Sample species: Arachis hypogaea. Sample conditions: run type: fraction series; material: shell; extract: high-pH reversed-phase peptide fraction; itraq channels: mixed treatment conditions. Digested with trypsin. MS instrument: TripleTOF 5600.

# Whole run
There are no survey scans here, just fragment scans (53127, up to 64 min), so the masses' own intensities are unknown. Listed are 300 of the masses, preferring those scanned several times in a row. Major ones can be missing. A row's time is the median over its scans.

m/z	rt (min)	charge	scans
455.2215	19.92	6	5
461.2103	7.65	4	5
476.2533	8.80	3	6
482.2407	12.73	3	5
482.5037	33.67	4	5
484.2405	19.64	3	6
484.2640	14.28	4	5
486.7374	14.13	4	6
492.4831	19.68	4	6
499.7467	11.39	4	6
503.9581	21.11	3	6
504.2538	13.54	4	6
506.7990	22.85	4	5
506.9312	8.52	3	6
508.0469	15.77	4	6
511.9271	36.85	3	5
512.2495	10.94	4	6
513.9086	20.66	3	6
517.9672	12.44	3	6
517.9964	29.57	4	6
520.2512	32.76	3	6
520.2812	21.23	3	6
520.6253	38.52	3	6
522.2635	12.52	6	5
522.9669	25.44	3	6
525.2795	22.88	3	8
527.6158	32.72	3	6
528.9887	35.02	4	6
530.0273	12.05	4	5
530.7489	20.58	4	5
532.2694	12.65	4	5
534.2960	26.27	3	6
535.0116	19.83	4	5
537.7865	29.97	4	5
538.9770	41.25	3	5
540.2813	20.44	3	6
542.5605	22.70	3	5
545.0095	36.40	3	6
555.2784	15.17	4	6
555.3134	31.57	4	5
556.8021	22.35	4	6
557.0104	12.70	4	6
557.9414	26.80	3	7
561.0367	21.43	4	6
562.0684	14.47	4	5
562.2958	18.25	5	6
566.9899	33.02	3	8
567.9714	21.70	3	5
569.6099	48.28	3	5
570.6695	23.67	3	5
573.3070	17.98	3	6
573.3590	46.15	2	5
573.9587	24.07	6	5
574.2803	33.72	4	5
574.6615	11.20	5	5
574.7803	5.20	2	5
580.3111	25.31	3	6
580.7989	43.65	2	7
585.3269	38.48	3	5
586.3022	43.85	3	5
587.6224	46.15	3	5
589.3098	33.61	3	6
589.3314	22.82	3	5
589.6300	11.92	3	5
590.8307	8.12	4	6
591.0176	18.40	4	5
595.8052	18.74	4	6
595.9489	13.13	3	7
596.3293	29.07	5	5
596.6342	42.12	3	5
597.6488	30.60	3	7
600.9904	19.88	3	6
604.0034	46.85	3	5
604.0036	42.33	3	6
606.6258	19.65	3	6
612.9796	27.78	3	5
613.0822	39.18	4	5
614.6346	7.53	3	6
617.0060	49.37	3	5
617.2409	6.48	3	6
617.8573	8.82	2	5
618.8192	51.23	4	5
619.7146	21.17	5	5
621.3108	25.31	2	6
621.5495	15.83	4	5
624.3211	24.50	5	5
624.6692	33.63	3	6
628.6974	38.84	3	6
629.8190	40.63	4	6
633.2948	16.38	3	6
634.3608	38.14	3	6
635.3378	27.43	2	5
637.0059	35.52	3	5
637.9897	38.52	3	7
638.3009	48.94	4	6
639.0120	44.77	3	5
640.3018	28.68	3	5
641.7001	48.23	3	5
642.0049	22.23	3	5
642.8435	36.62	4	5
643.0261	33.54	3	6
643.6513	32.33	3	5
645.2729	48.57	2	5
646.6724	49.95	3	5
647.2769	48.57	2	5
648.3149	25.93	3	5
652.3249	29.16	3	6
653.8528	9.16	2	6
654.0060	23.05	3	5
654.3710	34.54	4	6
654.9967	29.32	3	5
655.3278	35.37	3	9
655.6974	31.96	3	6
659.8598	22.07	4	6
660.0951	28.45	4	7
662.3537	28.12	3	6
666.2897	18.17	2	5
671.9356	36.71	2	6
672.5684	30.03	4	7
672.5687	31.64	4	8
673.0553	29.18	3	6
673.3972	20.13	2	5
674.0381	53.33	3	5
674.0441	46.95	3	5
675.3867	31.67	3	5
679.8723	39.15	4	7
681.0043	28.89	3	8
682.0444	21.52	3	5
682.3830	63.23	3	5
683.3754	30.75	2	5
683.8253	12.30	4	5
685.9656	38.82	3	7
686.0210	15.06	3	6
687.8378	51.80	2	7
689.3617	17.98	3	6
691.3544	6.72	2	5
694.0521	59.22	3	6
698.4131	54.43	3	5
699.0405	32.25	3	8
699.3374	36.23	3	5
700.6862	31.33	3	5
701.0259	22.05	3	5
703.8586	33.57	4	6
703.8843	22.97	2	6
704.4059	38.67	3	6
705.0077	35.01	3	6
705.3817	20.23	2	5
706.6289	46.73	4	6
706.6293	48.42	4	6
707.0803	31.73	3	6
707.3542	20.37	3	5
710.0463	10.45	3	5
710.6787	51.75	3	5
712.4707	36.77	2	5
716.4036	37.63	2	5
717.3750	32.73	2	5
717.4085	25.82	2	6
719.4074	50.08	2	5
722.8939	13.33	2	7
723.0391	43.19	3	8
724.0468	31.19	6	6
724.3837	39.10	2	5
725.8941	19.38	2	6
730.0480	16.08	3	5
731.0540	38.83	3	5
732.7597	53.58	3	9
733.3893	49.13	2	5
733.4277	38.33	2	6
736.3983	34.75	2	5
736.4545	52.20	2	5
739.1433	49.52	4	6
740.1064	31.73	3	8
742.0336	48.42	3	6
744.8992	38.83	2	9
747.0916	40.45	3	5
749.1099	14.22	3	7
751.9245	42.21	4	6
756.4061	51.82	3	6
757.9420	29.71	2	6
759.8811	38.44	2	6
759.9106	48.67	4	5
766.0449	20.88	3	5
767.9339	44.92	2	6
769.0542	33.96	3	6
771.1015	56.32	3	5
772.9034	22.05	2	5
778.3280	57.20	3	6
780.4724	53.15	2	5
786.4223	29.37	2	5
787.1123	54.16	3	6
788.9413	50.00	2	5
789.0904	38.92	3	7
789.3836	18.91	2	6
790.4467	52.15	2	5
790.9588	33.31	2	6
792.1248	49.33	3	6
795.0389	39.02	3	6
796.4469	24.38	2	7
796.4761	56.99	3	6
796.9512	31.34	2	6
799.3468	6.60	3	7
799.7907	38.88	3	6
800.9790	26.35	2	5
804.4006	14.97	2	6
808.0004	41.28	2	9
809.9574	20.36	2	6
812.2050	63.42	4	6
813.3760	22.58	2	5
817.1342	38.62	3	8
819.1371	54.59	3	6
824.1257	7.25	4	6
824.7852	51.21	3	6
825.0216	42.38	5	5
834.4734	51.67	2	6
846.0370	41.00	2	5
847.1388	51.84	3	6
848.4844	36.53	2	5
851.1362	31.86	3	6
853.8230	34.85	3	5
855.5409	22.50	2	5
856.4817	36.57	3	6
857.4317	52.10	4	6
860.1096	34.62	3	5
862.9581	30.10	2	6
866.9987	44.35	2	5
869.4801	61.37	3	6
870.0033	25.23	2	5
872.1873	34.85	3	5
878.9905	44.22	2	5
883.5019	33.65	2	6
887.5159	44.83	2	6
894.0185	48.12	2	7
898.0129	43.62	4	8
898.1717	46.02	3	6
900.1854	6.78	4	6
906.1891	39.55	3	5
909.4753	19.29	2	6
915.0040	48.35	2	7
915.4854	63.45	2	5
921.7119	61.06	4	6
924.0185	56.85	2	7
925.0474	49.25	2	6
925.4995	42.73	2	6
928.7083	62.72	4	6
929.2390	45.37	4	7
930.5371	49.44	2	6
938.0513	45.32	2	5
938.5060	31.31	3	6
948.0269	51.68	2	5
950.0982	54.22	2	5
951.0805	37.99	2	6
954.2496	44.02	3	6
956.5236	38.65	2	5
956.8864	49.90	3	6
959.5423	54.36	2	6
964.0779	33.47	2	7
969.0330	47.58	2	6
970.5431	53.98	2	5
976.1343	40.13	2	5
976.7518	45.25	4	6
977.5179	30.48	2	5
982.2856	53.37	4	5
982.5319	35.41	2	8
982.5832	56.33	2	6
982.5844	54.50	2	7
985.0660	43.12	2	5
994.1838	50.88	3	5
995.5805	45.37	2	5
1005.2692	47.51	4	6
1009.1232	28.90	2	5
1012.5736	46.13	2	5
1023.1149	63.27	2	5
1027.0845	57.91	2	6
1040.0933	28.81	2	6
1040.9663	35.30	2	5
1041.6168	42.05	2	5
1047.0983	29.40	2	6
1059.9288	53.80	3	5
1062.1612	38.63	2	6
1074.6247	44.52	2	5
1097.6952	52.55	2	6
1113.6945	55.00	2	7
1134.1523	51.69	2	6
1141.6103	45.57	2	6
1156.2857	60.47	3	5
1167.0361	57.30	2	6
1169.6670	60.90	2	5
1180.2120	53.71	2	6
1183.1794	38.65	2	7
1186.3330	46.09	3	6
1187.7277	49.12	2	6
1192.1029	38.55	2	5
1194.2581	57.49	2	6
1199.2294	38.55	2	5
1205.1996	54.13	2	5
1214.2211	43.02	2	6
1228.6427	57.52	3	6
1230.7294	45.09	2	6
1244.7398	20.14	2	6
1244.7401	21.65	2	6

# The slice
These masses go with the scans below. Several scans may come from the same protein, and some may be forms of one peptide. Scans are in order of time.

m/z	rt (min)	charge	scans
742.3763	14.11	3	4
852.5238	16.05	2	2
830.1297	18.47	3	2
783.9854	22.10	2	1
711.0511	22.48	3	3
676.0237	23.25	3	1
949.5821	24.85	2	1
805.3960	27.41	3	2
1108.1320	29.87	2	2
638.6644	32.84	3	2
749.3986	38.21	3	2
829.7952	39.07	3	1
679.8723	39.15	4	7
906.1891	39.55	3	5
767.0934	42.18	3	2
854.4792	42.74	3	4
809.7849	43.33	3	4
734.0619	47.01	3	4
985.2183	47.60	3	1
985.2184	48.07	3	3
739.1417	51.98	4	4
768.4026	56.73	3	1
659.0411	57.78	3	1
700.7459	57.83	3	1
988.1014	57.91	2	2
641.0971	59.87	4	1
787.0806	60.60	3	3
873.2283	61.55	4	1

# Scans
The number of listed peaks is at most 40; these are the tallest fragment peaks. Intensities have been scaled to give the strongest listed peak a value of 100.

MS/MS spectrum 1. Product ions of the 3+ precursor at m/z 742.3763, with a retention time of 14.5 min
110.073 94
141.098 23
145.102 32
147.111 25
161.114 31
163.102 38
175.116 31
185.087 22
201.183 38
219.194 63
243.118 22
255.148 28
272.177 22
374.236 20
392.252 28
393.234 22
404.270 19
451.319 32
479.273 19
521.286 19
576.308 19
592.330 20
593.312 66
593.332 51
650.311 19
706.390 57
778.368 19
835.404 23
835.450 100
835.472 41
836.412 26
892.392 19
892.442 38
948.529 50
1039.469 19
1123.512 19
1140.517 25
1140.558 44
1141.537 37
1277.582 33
Labelled peaks:
- 175.116: y1
- 892.442: y7
- 1140.558: y9
- 1277.582: y10
- 392.252: b1
- 479.273: b2
- 593.312: b3
- 706.390: b4
- 835.450: b5
- 948.529: b6
- 255.148: y2-NH3
- 1123.512: y9-NH3
- 110.073: immonium H
Top hit: (itraq8)-SSNIEIHTFNQSQYPR - very high, 99%
From: UTP--glucose-1-phosphate uridylyltransferase (Ahy_A03g011249, A0A445DQ58)

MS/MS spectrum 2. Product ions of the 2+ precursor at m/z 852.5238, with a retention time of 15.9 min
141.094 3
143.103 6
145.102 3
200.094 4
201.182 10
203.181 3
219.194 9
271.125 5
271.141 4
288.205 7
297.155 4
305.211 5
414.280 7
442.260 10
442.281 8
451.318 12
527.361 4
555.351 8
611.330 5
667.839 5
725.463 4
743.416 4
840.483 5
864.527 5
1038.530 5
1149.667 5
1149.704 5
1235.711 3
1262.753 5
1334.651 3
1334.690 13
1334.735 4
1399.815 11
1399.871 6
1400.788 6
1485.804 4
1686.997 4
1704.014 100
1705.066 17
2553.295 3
Labelled peaks:
- 451.318: y1
- 1149.667: y8
- 1262.753: y9
- 555.351: b2
- 725.463: b4
- 840.483: b5
- 1235.711: b9-H2O
- 527.361: a2
- 1704.014: prec
- 305.211: whole tag
Top hit: (itraq8)-HIGIDVNSIK(itraq8) - very high, 99%
From: a variant or close relative of Alpha-methyl-mannoside-specific lectin (Q70DJ5)

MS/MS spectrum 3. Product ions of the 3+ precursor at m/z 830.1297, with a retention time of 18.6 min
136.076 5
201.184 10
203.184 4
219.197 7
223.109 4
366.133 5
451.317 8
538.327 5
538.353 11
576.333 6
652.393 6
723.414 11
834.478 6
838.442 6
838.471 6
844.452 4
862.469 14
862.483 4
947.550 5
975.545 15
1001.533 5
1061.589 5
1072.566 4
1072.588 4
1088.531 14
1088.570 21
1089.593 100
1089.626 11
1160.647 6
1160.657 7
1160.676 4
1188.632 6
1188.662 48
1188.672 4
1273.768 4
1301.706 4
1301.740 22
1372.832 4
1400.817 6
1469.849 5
Labelled peaks:
- 451.317: y1
- 538.353: y2
- 652.393: y3
- 838.471: y5
- 1001.533: y6
- 1088.570: y7
- 576.333: b2
- 862.469: b5
- 975.545: b6
- 1089.593: b7
- 1188.662: b8
- 1301.740: b9
- 1400.817: b10
- 844.452: b5-H2O
- 1072.566: b7-NH3
- 1469.849: b11-H2O
- 834.478: a5
- 136.076: immonium Y
Top hit: (itraq8)-RN(deam)GQTLNVLVSYDANSK(itraq8) - high, 95%
From: Alpha-methyl-mannoside-specific lectin (Q70DJ5)

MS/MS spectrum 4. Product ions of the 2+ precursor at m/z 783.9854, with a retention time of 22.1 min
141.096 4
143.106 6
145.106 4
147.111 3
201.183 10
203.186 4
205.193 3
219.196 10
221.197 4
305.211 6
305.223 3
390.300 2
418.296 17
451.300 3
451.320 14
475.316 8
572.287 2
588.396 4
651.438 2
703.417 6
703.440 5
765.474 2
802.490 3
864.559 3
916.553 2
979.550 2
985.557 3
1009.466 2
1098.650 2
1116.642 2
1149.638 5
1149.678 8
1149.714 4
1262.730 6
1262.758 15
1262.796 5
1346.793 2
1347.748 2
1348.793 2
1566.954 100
Against scan 2, this peptide measures about 137.08 Da lighter. Shared peaks include that scan's y1 and y8. Moved by the same mass: scan 2's b4 to 588.396 (b3 here).
Labelled peaks:
- 451.320: y1
- 651.438: y3
- 765.474: y4
- 864.559: y5
- 1149.678: y8
- 418.296: b1
- 475.316: b2
- 588.396: b3
- 703.440: b4
- 802.490: b5
- 916.553: b6
- 1116.642: b8
- 985.557: b7-H2O
- 1098.650: b8-H2O
- 390.300: a1
- 305.211: whole tag
Top hit: (itraq8)-IGIDVNSIK(itraq8) - very high, 99%
From: a variant or close relative of Alpha-methyl-mannoside-specific lectin (Q70DJ5)

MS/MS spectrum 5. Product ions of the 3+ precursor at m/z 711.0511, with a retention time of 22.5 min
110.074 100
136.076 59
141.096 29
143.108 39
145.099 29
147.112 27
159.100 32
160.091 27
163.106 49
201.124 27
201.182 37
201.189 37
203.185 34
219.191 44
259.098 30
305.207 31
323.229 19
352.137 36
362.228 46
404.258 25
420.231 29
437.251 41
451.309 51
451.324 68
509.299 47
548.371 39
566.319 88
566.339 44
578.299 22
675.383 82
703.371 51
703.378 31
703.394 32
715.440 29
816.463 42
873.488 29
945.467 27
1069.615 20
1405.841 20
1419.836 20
Labelled peaks:
- 451.324: y1
- 715.440: y3
- 945.467: y5
- 362.228: b1
- 509.299: b2
- 566.319: b3
- 703.378: b4
- 816.463: b5
- 873.488: b6
- 437.251: b6++
- 1069.615: b8-H2O
- 675.383: a4
- 201.124: int TV
- 110.074: immonium H
- 136.076: immonium Y
Top hit: (itraq8)-GFGHIGITVDDTYK(itraq8) - very high, 99%
From: Lactoylglutathione lyase (Ahy_A03g016950, A0A445E4T5)

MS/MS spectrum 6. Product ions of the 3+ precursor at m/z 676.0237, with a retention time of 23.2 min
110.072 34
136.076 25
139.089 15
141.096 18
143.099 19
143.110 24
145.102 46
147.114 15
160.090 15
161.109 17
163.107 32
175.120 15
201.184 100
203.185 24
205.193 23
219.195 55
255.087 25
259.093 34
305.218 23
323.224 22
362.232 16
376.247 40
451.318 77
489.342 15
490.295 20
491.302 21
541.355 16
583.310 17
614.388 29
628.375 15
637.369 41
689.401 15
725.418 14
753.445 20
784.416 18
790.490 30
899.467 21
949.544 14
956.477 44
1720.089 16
Labelled peaks:
- 451.318: y1
- 614.388: y2
- 362.232: b1
- 490.295: b2
- 637.369: b3
- 784.416: b4
- 899.467: b5
- 956.477: b6
- 725.418: y3-NH3
- 136.076: immonium Y
Top hit: (itraq8)-GQFFDGVGTAQYK(itraq8) - very high, 99%
From: Outer envelope pore protein 37, chloroplastic (Ahy_A01g000592, A0A445EKL3)

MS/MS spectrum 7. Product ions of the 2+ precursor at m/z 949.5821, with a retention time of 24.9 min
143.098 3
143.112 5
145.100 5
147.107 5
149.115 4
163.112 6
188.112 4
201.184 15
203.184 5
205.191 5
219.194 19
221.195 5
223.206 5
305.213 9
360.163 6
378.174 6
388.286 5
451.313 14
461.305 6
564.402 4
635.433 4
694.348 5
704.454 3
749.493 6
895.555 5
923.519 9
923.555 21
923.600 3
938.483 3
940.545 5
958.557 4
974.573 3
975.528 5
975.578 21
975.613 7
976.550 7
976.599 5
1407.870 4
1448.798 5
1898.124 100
Labelled peaks:
- 451.313: y1
- 564.402: y2
- 635.433: y3
- 749.493: y4
- 975.578: y6
- 1407.870: y7
- 704.454: y7++
- 923.555: b5
- 958.557: y6-NH3
- 895.555: a5
- 940.545: prec-H2O++
- 1898.124: prec
- 305.213: whole tag
Top hit: (ac)-TSFLK(itraq8)PENALK(itraq8) - very high, 99%
From: Eukaryotic translation initiation factor 3 subunit A (Ahy_B06g081995, A0A444YMJ1)

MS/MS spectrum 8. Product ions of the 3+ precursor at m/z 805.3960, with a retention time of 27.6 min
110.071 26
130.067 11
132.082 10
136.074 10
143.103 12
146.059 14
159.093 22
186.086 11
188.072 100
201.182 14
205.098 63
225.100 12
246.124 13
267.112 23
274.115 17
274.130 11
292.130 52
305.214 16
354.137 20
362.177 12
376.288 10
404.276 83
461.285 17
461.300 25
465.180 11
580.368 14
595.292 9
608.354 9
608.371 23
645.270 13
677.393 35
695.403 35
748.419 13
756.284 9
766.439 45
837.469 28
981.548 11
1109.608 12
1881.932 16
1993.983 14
Labelled peaks:
- 205.098: y1
- 292.130: y2
- 404.276: b1
- 461.300: b2
- 608.371: b3
- 695.403: b4
- 766.439: b5
- 837.469: b6
- 981.548: b8
- 1109.608: b9
- 1881.932: b15
- 274.115: y2-H2O
- 677.393: b4-H2O
- 748.419: b5-H2O
- 376.288: a1
- 580.368: a3
- 186.086: int GQ
- 225.100: int SH
- 110.071: immonium H
- 136.074: immonium Y
- 159.093: immonium W
- 305.214: whole tag
Top hit: (itraq8)-VGFSAASGQQYQSHELQSW - very high, 99%
From: a variant or close relative of Alpha-methyl-mannoside-specific lectin (Q70DJ5)

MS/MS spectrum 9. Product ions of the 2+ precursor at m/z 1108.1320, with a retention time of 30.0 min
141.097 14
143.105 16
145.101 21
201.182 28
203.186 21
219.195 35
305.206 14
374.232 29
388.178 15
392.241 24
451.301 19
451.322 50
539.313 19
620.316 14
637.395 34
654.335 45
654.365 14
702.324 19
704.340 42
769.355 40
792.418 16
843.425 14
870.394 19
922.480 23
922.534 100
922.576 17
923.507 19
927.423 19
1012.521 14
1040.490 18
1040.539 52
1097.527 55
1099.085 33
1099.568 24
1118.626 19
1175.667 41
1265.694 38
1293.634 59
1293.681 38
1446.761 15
Labelled peaks: no ion series assigned
Top hit: unidentified

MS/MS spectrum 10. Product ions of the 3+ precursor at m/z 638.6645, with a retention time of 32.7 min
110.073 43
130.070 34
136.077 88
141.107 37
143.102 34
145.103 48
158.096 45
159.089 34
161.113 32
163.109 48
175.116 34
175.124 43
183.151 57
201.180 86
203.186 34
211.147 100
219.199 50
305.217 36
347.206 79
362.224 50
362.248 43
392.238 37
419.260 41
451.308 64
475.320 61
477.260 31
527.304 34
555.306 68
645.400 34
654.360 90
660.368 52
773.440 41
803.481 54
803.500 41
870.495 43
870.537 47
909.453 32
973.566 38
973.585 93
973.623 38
Labelled peaks:
- 175.116: y1
- 347.206: y3
- 660.368: y6
- 773.440: y7
- 870.495: y8
- 392.238: b1
- 555.306: b2
- 654.360: b3
- 130.070: y2-NH3++
- 527.304: a2
- 136.077: immonium Y
Top hit: (itraq8)-SYVFNEPLVVDATR - very high, 99%
From: MHD domain-containing protein (Ahy_A07g036554, A0A445CGF4)

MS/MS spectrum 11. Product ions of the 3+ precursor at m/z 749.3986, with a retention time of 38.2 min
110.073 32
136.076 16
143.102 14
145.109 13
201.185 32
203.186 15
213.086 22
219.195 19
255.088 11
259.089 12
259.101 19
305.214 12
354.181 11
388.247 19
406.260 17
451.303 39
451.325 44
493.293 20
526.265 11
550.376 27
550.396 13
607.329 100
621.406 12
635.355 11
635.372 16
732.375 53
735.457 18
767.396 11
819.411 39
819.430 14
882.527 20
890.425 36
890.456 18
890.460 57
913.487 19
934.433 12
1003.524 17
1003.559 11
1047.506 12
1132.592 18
Labelled peaks:
- 451.325: y1
- 550.396: y2
- 735.457: y4
- 882.527: y5
- 406.260: b1
- 493.293: b2
- 607.329: b3
- 819.411: b5
- 890.456: b6
- 1003.524: b7
- 1132.592: b8
- 305.214: whole tag
Top hit: (itraq8)-TSNPDALETMFNAVK(itraq8) - very high, 99%
From: TOG domain-containing protein (Ahy_A06g027591, A0A445CP60)

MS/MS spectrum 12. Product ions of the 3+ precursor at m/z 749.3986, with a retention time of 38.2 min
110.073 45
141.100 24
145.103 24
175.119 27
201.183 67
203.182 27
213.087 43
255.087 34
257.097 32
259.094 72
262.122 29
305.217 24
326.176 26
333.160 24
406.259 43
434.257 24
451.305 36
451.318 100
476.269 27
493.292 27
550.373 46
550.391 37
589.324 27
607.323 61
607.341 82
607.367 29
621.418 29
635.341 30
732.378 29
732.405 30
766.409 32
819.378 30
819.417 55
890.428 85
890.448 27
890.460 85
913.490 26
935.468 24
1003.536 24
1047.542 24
The same precursor as scan 11 and at about the same time. The peaks in common include that scan's b1, b2, b3, b5, b6, b7, y1 and y2.
Labelled peaks:
- 451.318: y1
- 550.391: y2
- 621.418: y3
- 406.259: b1
- 493.292: b2
- 607.341: b3
- 819.417: b5
- 890.448: b6
- 1003.536: b7
- 589.324: b3-H2O
Top hit: (itraq8)-TSNPDALETMFNAVK(itraq8) - very high, 99%
From: TOG domain-containing protein (Ahy_A06g027591, A0A445CP60)

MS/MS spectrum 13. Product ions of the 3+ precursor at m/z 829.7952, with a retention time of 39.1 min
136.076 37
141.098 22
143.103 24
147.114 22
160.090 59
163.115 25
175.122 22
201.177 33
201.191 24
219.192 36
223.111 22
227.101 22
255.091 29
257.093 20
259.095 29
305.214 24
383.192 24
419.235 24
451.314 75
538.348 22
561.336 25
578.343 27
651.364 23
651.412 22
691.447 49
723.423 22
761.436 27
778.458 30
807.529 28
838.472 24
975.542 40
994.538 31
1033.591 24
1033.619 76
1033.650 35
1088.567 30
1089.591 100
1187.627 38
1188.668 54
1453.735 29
Against scan 3, this peptide measures about 1.00 Da lighter. Shared peaks include that scan's y1, y2, y5 and y7.
Labelled peaks:
- 451.314: y1
- 538.348: y2
- 723.423: y4
- 838.472: y5
- 1088.567: y7
- 1187.627: y8
- 136.076: immonium Y
- 305.214: whole tag
Top hit: (itraq8)-RNGQTLNVLVSYDANSK(itraq8) - high, 90%
From: Alpha-methyl-mannoside-specific lectin (Q70DJ5)

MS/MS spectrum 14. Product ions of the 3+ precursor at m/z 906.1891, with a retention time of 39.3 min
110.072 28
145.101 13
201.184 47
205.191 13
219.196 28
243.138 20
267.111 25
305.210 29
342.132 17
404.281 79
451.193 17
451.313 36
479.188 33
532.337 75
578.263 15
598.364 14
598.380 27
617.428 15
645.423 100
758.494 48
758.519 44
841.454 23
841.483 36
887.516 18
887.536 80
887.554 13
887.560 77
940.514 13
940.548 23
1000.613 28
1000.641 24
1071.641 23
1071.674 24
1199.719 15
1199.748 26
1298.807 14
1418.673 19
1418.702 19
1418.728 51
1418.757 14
Labelled peaks:
- 451.313: y1
- 598.380: y2
- 841.483: y4
- 940.548: y5
- 1418.728: y9
- 404.281: b1
- 532.337: b2
- 645.423: b3
- 758.519: b4
- 887.554: b5
- 1000.641: b6
- 1071.674: b7
- 1199.719: b8
- 1298.807: b9
- 617.428: a3
- 267.111: int EH
- 342.132: int PDE
- 479.188: int PDEH
- 578.263: int PDEHV
- 110.072: immonium H
Top hit: (itraq8)-VQLLEIAQVPDEHVNEFK(itraq8) - very high, 99%
From: UTP--glucose-1-phosphate uridylyltransferase (Ahy_A03g011249, A0A445DQ58)

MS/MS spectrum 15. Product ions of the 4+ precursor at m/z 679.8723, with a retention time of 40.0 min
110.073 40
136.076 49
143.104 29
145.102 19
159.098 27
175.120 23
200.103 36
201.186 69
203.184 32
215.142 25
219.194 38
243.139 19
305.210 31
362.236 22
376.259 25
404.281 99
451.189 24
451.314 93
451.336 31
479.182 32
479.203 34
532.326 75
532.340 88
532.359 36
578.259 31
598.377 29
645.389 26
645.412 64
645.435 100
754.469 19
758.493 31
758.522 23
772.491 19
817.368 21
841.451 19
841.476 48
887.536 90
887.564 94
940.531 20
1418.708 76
The same neutral mass as scan 14, at another charge. The peaks in common include scan 14's b3, b4, b5, y1, y2, y4, y5 and y9.
Labelled peaks:
- 451.314: y1
- 598.377: y2
- 841.476: y4
- 940.531: y5
- 1418.708: y9
- 404.281: b1
- 532.340: b2
- 645.435: b3
- 758.522: b4
- 887.564: b5
- 200.103: int AQ
- 578.259: int PDEHV
- 110.073: immonium H
Top hit: (itraq8)-VQLLEIAQVPDEHVNEFK(itraq8) - very high, 99%
From: UTP--glucose-1-phosphate uridylyltransferase (Ahy_A03g011249, A0A445DQ58)

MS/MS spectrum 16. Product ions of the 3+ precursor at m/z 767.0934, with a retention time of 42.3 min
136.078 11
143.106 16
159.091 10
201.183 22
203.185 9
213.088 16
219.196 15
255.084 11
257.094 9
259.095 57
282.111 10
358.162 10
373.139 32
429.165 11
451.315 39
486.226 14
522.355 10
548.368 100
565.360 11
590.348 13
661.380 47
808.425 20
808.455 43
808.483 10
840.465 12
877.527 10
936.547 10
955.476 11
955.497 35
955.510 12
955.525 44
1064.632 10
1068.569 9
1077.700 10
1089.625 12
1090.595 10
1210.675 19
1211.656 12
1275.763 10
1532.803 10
Labelled peaks:
- 451.315: y1
- 548.368: y2
- 877.527: y5
- 1089.625: y7
- 590.348: b3
- 661.380: b4
- 808.455: b5
- 955.525: b6
- 1210.675: b9
- 213.088: int PD
Top hit: (itraq8)-DGIAFFIAAPDSEIPK(itraq8) - very high, 99%
From: Alpha-methyl-mannoside-specific lectin (Q70DJ5)

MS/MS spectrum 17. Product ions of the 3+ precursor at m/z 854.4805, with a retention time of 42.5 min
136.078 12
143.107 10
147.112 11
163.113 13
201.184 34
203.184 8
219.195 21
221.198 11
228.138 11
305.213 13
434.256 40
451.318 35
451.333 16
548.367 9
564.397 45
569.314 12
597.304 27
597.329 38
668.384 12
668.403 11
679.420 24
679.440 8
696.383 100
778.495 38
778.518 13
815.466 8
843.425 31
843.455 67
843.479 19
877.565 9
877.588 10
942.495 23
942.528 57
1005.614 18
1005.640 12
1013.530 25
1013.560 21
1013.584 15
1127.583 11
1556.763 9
Labelled peaks:
- 451.318: y1
- 564.397: y2
- 679.420: y3
- 778.495: y4
- 877.565: y5
- 1005.614: y7
- 434.256: b1
- 597.329: b2
- 696.383: b3
- 843.455: b4
- 942.528: b5
- 1013.560: b6
- 1127.583: b7
- 1556.763: b11
- 569.314: a2
- 668.384: a3
- 136.078: immonium Y
- 305.213: whole tag
Top hit: (itraq8)-EYVFVANSDNLGAVVDLK(itraq8) - very high, 99%
From: UTP--glucose-1-phosphate uridylyltransferase (Ahy_A03g011249, A0A445DQ58)

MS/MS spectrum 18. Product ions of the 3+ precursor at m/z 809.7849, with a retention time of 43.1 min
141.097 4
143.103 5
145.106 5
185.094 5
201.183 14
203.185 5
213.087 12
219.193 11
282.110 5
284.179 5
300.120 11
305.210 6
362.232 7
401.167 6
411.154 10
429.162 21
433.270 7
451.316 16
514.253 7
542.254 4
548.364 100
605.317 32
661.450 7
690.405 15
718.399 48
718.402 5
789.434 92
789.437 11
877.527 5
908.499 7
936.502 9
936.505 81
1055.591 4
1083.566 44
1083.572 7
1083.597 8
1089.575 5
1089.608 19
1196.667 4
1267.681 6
Against scan 16, this peptide measures about 128.07 Da heavier. The peaks in common include that scan's y1, y2, y5 and y7. Moved by the same mass: that scan's b4 to 789.437 (b6 here).
Labelled peaks:
- 451.316: y1
- 548.364: y2
- 661.450: y3
- 877.527: y5
- 1089.608: y7
- 362.232: b1
- 433.270: b2
- 605.317: b4
- 718.402: b5
- 789.437: b6
- 936.505: b7
- 1083.572: b8
- 1196.667: b9
- 1267.681: b10
- 690.405: a5
- 213.087: int PD
- 282.110: int PDS-H2O
- 300.120: int PDS
- 429.162: int PDSE
- 305.210: whole tag
Top hit: (itraq8)-GADGIAFFIAAPDSEIPK(itraq8) - very high, 99%
From: Alpha-methyl-mannoside-specific lectin (Q70DJ5)

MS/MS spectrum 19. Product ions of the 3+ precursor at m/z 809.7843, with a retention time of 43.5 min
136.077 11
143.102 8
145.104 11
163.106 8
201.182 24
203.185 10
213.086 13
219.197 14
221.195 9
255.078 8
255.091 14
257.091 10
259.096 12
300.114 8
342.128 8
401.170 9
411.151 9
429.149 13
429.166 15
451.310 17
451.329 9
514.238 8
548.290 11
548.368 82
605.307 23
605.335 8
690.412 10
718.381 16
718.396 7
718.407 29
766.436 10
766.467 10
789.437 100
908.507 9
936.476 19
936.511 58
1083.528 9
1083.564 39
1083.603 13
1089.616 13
The same precursor as scan 18 and at about the same time. Shared peaks include that scan's b4, b5, b6, b7, b8, y1, y2 and y7.
Labelled peaks:
- 451.310: y1
- 548.368: y2
- 1089.616: y7
- 548.290: b3
- 605.307: b4
- 718.407: b5
- 789.437: b6
- 936.511: b7
- 1083.564: b8
- 908.507: a7
- 213.086: int PD
Top hit: (itraq8)-GADGIAFFIAAPDSEIPK(itraq8) - high, 90%
From: Alpha-methyl-mannoside-specific lectin (Q70DJ5)

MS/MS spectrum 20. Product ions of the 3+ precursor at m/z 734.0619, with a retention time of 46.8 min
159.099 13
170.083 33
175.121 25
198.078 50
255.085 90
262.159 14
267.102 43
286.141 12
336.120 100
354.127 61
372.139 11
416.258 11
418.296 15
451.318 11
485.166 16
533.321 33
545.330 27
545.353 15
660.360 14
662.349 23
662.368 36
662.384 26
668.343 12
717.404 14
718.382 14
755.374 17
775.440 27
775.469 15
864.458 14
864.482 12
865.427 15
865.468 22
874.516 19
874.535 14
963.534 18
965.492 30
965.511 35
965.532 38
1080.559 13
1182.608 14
Labelled peaks:
- 175.121: y1
- 416.258: y3
- 668.343: y5
- 755.374: y6
- 965.511: y8
- 418.296: b1
- 533.321: b2
- 662.368: b3
- 775.440: b4
- 874.516: b5
Top hit: (itraq8)-LDEIVVFDPLSHDQLR - very high, 99%
From: Chaperone protein ClpB1 (Ahy_A01g000191, A0A445EJN5)

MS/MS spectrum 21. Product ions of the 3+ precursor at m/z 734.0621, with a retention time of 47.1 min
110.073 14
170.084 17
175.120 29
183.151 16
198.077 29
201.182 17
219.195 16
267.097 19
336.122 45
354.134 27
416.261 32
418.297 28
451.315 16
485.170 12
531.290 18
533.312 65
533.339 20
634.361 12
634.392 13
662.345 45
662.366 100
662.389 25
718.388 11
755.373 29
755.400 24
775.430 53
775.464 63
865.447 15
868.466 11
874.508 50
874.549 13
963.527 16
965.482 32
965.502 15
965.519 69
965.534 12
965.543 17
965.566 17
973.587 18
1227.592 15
Same precursor as scan 20 and at about the same time. Recurring here: that scan's b1, b3, b5, y1, y3, y6 and y8.
Labelled peaks:
- 175.120: y1
- 416.261: y3
- 531.290: y4
- 755.373: y6
- 868.466: y7
- 965.519: y8
- 1227.592: y10
- 418.297: b1
- 662.366: b3
- 775.464: b4
- 874.508: b5
- 973.587: b6
- 634.361: a3
- 110.073: immonium H
Top hit: (itraq8)-LDEIVVFDPLSHDQLR - very high, 99%
From: Chaperone protein ClpB1 (Ahy_A01g000191, A0A445EJN5)

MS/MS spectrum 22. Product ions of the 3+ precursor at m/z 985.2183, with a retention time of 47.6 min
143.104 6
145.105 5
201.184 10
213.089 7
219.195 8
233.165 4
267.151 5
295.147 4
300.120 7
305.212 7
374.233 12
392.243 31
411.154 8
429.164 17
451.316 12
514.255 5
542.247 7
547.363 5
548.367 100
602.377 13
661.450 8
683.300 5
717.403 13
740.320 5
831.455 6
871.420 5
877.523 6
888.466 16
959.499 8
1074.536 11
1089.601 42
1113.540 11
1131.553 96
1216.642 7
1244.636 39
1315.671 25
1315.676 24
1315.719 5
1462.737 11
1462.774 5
Relative to scan 18, the neutral mass is about 526.30 Da heavier. The peaks in common include scan 18's y1, y2, y3, y5 and y7.
Labelled peaks:
- 451.316: y1
- 548.367: y2
- 661.450: y3
- 877.523: y5
- 1089.601: y7
- 392.243: b1
- 602.377: b3
- 717.403: b4
- 888.466: b6
- 959.499: b7
- 1074.536: b8
- 1131.553: b9
- 1244.636: b10
- 1315.676: b11
- 1462.737: b12
- 1113.540: b9-H2O
- 1216.642: a10
- 305.212: whole tag
Top hit: (itraq8)-SPIDNGADGIAFFIAAPDSEIPK(itraq8) - very high, 99%
From: Alpha-methyl-mannoside-specific lectin (Q70DJ5)

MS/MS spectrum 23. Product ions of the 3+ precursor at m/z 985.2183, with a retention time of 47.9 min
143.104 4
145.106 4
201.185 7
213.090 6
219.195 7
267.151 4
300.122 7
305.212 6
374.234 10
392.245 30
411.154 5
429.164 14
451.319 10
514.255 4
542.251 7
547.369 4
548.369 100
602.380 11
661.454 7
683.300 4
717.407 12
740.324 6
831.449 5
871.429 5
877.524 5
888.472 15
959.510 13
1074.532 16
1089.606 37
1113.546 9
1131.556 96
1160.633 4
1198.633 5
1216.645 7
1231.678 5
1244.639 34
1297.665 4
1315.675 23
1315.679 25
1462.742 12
Same precursor as scan 22 and at about the same time. Shared peaks include that scan's b10, b11, b12, y1, y2, y3, y5 and y7.
Labelled peaks:
- 451.319: y1
- 548.369: y2
- 661.454: y3
- 877.524: y5
- 1089.606: y7
- 1160.633: y8
- 1231.678: y9
- 392.245: b1
- 602.380: b3
- 717.407: b4
- 831.449: b5
- 888.472: b6
- 959.510: b7
- 1074.532: b8
- 1131.556: b9
- 1244.639: b10
- 1315.679: b11
- 1462.742: b12
- 1113.546: b9-H2O
- 1297.665: b11-H2O
- 1216.645: a10
- 305.212: whole tag
Top hit: (itraq8)-SPIDNGADGIAFFIAAPDSEIPK(itraq8) - very high, 99%
From: Alpha-methyl-mannoside-specific lectin (Q70DJ5)

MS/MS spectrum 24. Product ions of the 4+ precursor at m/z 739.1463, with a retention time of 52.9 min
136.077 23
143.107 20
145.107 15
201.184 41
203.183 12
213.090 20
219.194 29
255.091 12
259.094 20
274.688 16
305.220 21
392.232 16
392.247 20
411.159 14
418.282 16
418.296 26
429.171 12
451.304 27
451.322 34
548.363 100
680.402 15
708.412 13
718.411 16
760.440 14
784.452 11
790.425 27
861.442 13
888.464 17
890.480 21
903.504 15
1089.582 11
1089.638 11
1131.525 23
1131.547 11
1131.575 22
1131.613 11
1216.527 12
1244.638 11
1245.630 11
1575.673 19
Same neutral mass as scan 22, at another charge, but 5 min later. Shared peaks include scan 22's b1, b6, b9, b10, y1 and y2.
Labelled peaks:
- 451.322: y1
- 548.363: y2
- 274.688: y2++
- 392.247: b1
- 888.464: b6
- 1131.547: b9
- 1244.638: b10
- 903.504: y14-NH3++
- 1245.630: b10 isotope
Top hit: (itraq8)-SPIDNGADGIAFFIAAPDSEIPK(itraq8) - high, 90%
From: Alpha-methyl-mannoside-specific lectin (Q70DJ5)

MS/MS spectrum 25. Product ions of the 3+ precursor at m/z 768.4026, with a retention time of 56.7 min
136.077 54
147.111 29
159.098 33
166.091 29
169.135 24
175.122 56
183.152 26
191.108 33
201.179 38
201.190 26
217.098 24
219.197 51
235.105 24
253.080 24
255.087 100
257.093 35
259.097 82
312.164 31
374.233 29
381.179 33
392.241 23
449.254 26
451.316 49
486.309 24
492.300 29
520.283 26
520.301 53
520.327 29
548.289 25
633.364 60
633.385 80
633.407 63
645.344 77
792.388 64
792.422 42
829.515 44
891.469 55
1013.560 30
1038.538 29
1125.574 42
Labelled peaks:
- 175.122: y1
- 548.289: y4
- 645.344: y5
- 792.422: y6
- 891.469: y7
- 1038.538: y8
- 1125.574: y9
- 392.241: b1
- 520.301: b3
- 633.385: b4
- 829.515: b6
- 1013.560: b8-H2O
- 492.300: a3
Top hit: (itraq8)-SGALPVDSFSFVFPIMER - very high, 99%
From: TOG domain-containing protein (Ahy_A06g027591, A0A445CP60)

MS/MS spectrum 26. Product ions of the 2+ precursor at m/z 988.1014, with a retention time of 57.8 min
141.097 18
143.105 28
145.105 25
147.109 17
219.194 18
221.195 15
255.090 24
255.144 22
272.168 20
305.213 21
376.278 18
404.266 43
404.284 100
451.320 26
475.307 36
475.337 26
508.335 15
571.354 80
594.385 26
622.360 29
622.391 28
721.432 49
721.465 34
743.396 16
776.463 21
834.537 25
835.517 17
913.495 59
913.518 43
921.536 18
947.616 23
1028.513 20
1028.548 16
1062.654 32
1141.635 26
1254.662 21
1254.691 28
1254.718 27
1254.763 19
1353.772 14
Labelled peaks:
- 272.168: y2
- 571.354: y5
- 743.396: y7
- 913.518: y9
- 1028.548: y10
- 1141.635: y11
- 1254.718: y12
- 1353.772: y13
- 404.284: b1
- 622.391: b3
- 721.465: b4
- 834.537: b5
- 947.616: b6
- 1062.654: b7
- 255.144: y2-NH3
- 594.385: a3
- 305.213: whole tag
Top hit: (itraq8)-VAFVLIDGLGDVSLPR - very high, 99%
From: Metalloenzyme domain-containing protein (Ahy_A04g017392, A0A445DAV0)

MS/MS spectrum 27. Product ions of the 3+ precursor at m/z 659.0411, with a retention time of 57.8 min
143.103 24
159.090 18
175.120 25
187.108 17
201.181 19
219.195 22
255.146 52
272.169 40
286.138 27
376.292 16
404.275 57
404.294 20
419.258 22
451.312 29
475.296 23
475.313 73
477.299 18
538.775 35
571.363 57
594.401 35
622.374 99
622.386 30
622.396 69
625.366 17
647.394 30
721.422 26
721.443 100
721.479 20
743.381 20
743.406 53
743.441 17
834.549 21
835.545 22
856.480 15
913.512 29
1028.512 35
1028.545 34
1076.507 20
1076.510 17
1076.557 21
Same neutral mass as scan 26, in a different charge state and at about the same time. Shared peaks include scan 26's b1, b3, b5, y2, y5, y7, y9 and y10.
Labelled peaks:
- 175.120: y1
- 272.169: y2
- 571.363: y5
- 743.406: y7
- 856.480: y8
- 913.512: y9
- 1028.545: y10
- 404.275: b1
- 475.313: b2
- 622.386: b3
- 721.443: b4
- 834.549: b5
- 255.146: y2-NH3
- 376.292: a1
- 594.401: a3
- 187.108: int VS
- 286.138: int IDG
Top hit: (itraq8)-VAFVLIDGLGDVSLPR - very high, 99%
From: Metalloenzyme domain-containing protein (Ahy_A04g017392, A0A445DAV0)

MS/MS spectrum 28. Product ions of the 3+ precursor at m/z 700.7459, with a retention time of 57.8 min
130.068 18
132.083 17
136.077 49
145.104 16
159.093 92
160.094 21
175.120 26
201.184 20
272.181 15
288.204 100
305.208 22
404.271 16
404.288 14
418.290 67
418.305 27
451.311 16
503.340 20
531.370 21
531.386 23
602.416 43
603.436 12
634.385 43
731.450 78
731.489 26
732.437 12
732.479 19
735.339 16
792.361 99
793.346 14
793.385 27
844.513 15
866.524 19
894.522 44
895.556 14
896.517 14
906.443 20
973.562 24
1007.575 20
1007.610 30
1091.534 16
Labelled peaks:
- 451.311: y1
- 404.288: b1
- 503.340: b2
- 634.385: b3
- 731.450: b4
- 844.513: b5
- 973.562: b6
- 136.077: immonium Y
- 305.208: whole tag
Top hit: (itraq8)-VVMPLEVLLTSYK(itraq8) - moderate, 75%
From: Uncharacterized protein (Ahy_A08g041097, A0A445C1N2), if the peptide is right
Probably co-isolated: (itraq8)-IIAEYIWIGGSGMDIR, charge 3, m/z 700.04; its peaks: y1 175.120, b3 602.416, y7 735.339, y8 792.361, b5 894.522

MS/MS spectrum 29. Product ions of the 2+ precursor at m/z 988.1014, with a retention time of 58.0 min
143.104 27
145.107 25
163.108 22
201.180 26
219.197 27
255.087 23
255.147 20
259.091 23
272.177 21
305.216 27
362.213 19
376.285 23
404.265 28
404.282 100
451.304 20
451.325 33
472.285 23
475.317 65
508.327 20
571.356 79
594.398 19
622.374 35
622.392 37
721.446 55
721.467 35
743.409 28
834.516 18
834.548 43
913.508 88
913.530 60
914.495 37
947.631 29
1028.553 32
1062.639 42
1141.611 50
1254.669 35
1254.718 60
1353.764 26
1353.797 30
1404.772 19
The same precursor as scan 26 and at about the same time. Recurring here: scan 26's b7, y5, y7, y9, y10, y11, y12 and y13.
Labelled peaks:
- 272.177: y2
- 472.285: y4
- 571.356: y5
- 743.409: y7
- 913.508: y9
- 1028.553: y10
- 1141.611: y11
- 1254.718: y12
- 1353.764: y13
- 404.282: b1
- 475.317: b2
- 622.392: b3
- 721.446: b4
- 834.548: b5
- 947.631: b6
- 1062.639: b7
- 255.147: y2-NH3
- 376.285: a1
- 594.398: a3
Top hit: (itraq8)-VAFVLIDGLGDVSLPR - very high, 99%
From: Metalloenzyme domain-containing protein (Ahy_A04g017392, A0A445DAV0)

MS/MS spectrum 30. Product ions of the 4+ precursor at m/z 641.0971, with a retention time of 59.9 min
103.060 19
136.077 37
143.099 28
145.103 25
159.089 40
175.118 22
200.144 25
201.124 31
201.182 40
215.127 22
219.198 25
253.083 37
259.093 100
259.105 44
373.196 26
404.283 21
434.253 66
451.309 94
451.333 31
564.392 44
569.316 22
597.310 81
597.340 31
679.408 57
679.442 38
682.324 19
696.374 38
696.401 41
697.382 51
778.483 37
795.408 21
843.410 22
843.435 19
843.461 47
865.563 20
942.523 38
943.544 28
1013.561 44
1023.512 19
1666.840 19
Same neutral mass as scan 17, in a different charge state, but 17 min later. Recurring here: that scan's b1, b3, b4, b5, b6, y2 and y4.
Labelled peaks:
- 564.392: y2
- 679.442: y3
- 778.483: y4
- 434.253: b1
- 597.310: b2
- 696.374: b3
- 843.461: b4
- 942.523: b5
- 1013.561: b6
- 1666.840: b13-H2O
- 569.316: a2
- 136.077: immonium Y
Top hit: (itraq8)-EYVFVANSDNLGAVVDLK(itraq8) - very high, 99%
From: UTP--glucose-1-phosphate uridylyltransferase (Ahy_A03g011249, A0A445DQ58)

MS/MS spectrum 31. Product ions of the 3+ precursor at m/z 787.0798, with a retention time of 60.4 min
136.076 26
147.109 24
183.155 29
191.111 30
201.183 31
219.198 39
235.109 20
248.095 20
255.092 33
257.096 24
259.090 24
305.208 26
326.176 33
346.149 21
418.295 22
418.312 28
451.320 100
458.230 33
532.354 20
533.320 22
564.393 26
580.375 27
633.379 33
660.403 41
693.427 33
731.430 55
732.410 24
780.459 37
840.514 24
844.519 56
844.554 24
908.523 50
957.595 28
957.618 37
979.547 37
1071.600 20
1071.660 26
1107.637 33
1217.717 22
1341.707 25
Labelled peaks:
- 458.230: y4
- 418.295: b1
- 633.379: b3
- 780.459: b4
- 908.523: b5
- 979.547: b6
- 1341.707: b9
Top hit: (itraq8)-LTNFQAQFSFVINSPIDN - high, 90%
From: Alpha-methyl-mannoside-specific lectin (Q70DJ5)

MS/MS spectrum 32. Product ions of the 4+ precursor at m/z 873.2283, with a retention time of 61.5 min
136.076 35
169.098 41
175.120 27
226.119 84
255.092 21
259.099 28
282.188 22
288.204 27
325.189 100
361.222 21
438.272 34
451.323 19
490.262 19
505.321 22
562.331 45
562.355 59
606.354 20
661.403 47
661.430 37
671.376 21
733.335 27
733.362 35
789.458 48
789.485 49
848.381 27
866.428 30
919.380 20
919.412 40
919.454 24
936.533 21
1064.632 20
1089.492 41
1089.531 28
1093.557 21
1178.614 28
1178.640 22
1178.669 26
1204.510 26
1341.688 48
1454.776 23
Labelled peaks:
- 175.120: y1
- 361.222: y3
- 490.262: y4
- 733.335: y6
- 848.381: y7
- 919.412: y8
- 1089.531: y10
- 505.321: b2
- 562.355: b3
- 661.430: b4
- 789.485: b5
- 936.533: b6
- 1178.640: b8
- 1341.688: b9
- 1454.776: b10
- 325.189: int PQV
- 438.272: int LPQV
- 136.076: immonium Y
Top hit: (itraq8)-SLGVQFQNYLPQVLPAILDGLADENESVR - very high, 99%
From: TOG domain-containing protein (Ahy_A06g027591, A0A445CP60)

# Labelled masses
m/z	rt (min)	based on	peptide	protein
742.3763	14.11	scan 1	(itraq8)-SSNIEIHTFNQSQYPR	UTP--glucose-1-phosphate uridylyltransferase (A0A445DQ58)
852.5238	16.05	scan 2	(itraq8)-HIGIDVNSIK(itraq8)	a variant or close relative of Alpha-methyl-mannoside-specific lectin (Q70DJ5)
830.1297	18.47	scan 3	(itraq8)-RN(deam)GQTLNVLVSYDANSK(itraq8)	Alpha-methyl-mannoside-specific lectin (Q70DJ5)
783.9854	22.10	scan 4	(itraq8)-IGIDVNSIK(itraq8)	a variant or close relative of Alpha-methyl-mannoside-specific lectin (Q70DJ5)
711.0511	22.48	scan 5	(itraq8)-GFGHIGITVDDTYK(itraq8)	Lactoylglutathione lyase (A0A445E4T5)
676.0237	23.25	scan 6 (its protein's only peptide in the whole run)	(itraq8)-GQFFDGVGTAQYK(itraq8)	Outer envelope pore protein 37, chloroplastic (A0A445EKL3) (rests on one peptide)
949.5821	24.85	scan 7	(ac)-TSFLK(itraq8)PENALK(itraq8)	Eukaryotic translation initiation factor 3 subunit A (A0A444YMJ1)
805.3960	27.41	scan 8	(itraq8)-VGFSAASGQQYQSHELQSW	a variant or close relative of Alpha-methyl-mannoside-specific lectin (Q70DJ5)
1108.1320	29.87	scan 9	unassigned	-
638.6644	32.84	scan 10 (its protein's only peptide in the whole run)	(itraq8)-SYVFNEPLVVDATR	MHD domain-containing protein (A0A445CGF4) (rests on one peptide)
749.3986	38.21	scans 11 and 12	(itraq8)-TSNPDALETMFNAVK(itraq8)	TOG domain-containing protein (A0A445CP60)
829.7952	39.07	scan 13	(itraq8)-RNGQTLNVLVSYDANSK(itraq8)	Alpha-methyl-mannoside-specific lectin (Q70DJ5)
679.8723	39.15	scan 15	(itraq8)-VQLLEIAQVPDEHVNEFK(itraq8)	UTP--glucose-1-phosphate uridylyltransferase (A0A445DQ58)
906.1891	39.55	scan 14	(itraq8)-VQLLEIAQVPDEHVNEFK(itraq8)	UTP--glucose-1-phosphate uridylyltransferase (A0A445DQ58)
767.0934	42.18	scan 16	(itraq8)-DGIAFFIAAPDSEIPK(itraq8)	Alpha-methyl-mannoside-specific lectin (Q70DJ5)
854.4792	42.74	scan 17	(itraq8)-EYVFVANSDNLGAVVDLK(itraq8)	UTP--glucose-1-phosphate uridylyltransferase (A0A445DQ58)
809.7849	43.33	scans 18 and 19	(itraq8)-GADGIAFFIAAPDSEIPK(itraq8)	Alpha-methyl-mannoside-specific lectin (Q70DJ5)
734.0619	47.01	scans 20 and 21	(itraq8)-LDEIVVFDPLSHDQLR	Chaperone protein ClpB1 (A0A445EJN5)
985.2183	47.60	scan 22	(itraq8)-SPIDNGADGIAFFIAAPDSEIPK(itraq8)	Alpha-methyl-mannoside-specific lectin (Q70DJ5)
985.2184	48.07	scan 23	(itraq8)-SPIDNGADGIAFFIAAPDSEIPK(itraq8)	Alpha-methyl-mannoside-specific lectin (Q70DJ5)
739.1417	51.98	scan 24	(itraq8)-SPIDNGADGIAFFIAAPDSEIPK(itraq8)	Alpha-methyl-mannoside-specific lectin (Q70DJ5)
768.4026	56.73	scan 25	(itraq8)-SGALPVDSFSFVFPIMER	TOG domain-containing protein (A0A445CP60)
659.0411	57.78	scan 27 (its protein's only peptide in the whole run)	(itraq8)-VAFVLIDGLGDVSLPR	Metalloenzyme domain-containing protein (A0A445DAV0) (rests on one peptide)
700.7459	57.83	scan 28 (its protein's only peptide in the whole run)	(itraq8)-VVMPLEVLLTSYK(itraq8) (uncertain)	Uncharacterized protein (A0A445C1N2), if the peptide is right (rests on one peptide)
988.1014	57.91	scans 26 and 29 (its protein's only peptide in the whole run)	(itraq8)-VAFVLIDGLGDVSLPR	Metalloenzyme domain-containing protein (A0A445DAV0) (rests on one peptide)
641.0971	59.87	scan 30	(itraq8)-EYVFVANSDNLGAVVDLK(itraq8)	UTP--glucose-1-phosphate uridylyltransferase (A0A445DQ58)
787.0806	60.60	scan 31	(itraq8)-LTNFQAQFSFVINSPIDN	Alpha-methyl-mannoside-specific lectin (Q70DJ5)
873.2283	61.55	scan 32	(itraq8)-SLGVQFQNYLPQVLPAILDGLADENESVR	TOG domain-containing protein (A0A445CP60)

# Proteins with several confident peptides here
- Scans 1, 14, 15, 17 and 30: 3 peptides of UTP--glucose-1-phosphate uridylyltransferase (Ahy_A03g011249, A0A445DQ58). These scans cover residues 158-173, 220-237 and 273-290 of its 475 residues.
- Scans 2, 3, 4, 8, 13, 16, 18, 19, 22, 23, 24 and 31: 8 peptides of Alpha-methyl-mannoside-specific lectin (Q70DJ5) or of its close relatives.
- Scans 11, 12, 25 and 32: 3 peptides of TOG domain-containing protein (Ahy_A06g027591, A0A445CP60). These scans cover residues 319-333, 1007-1024 and 1759-1787 of its 2713 residues.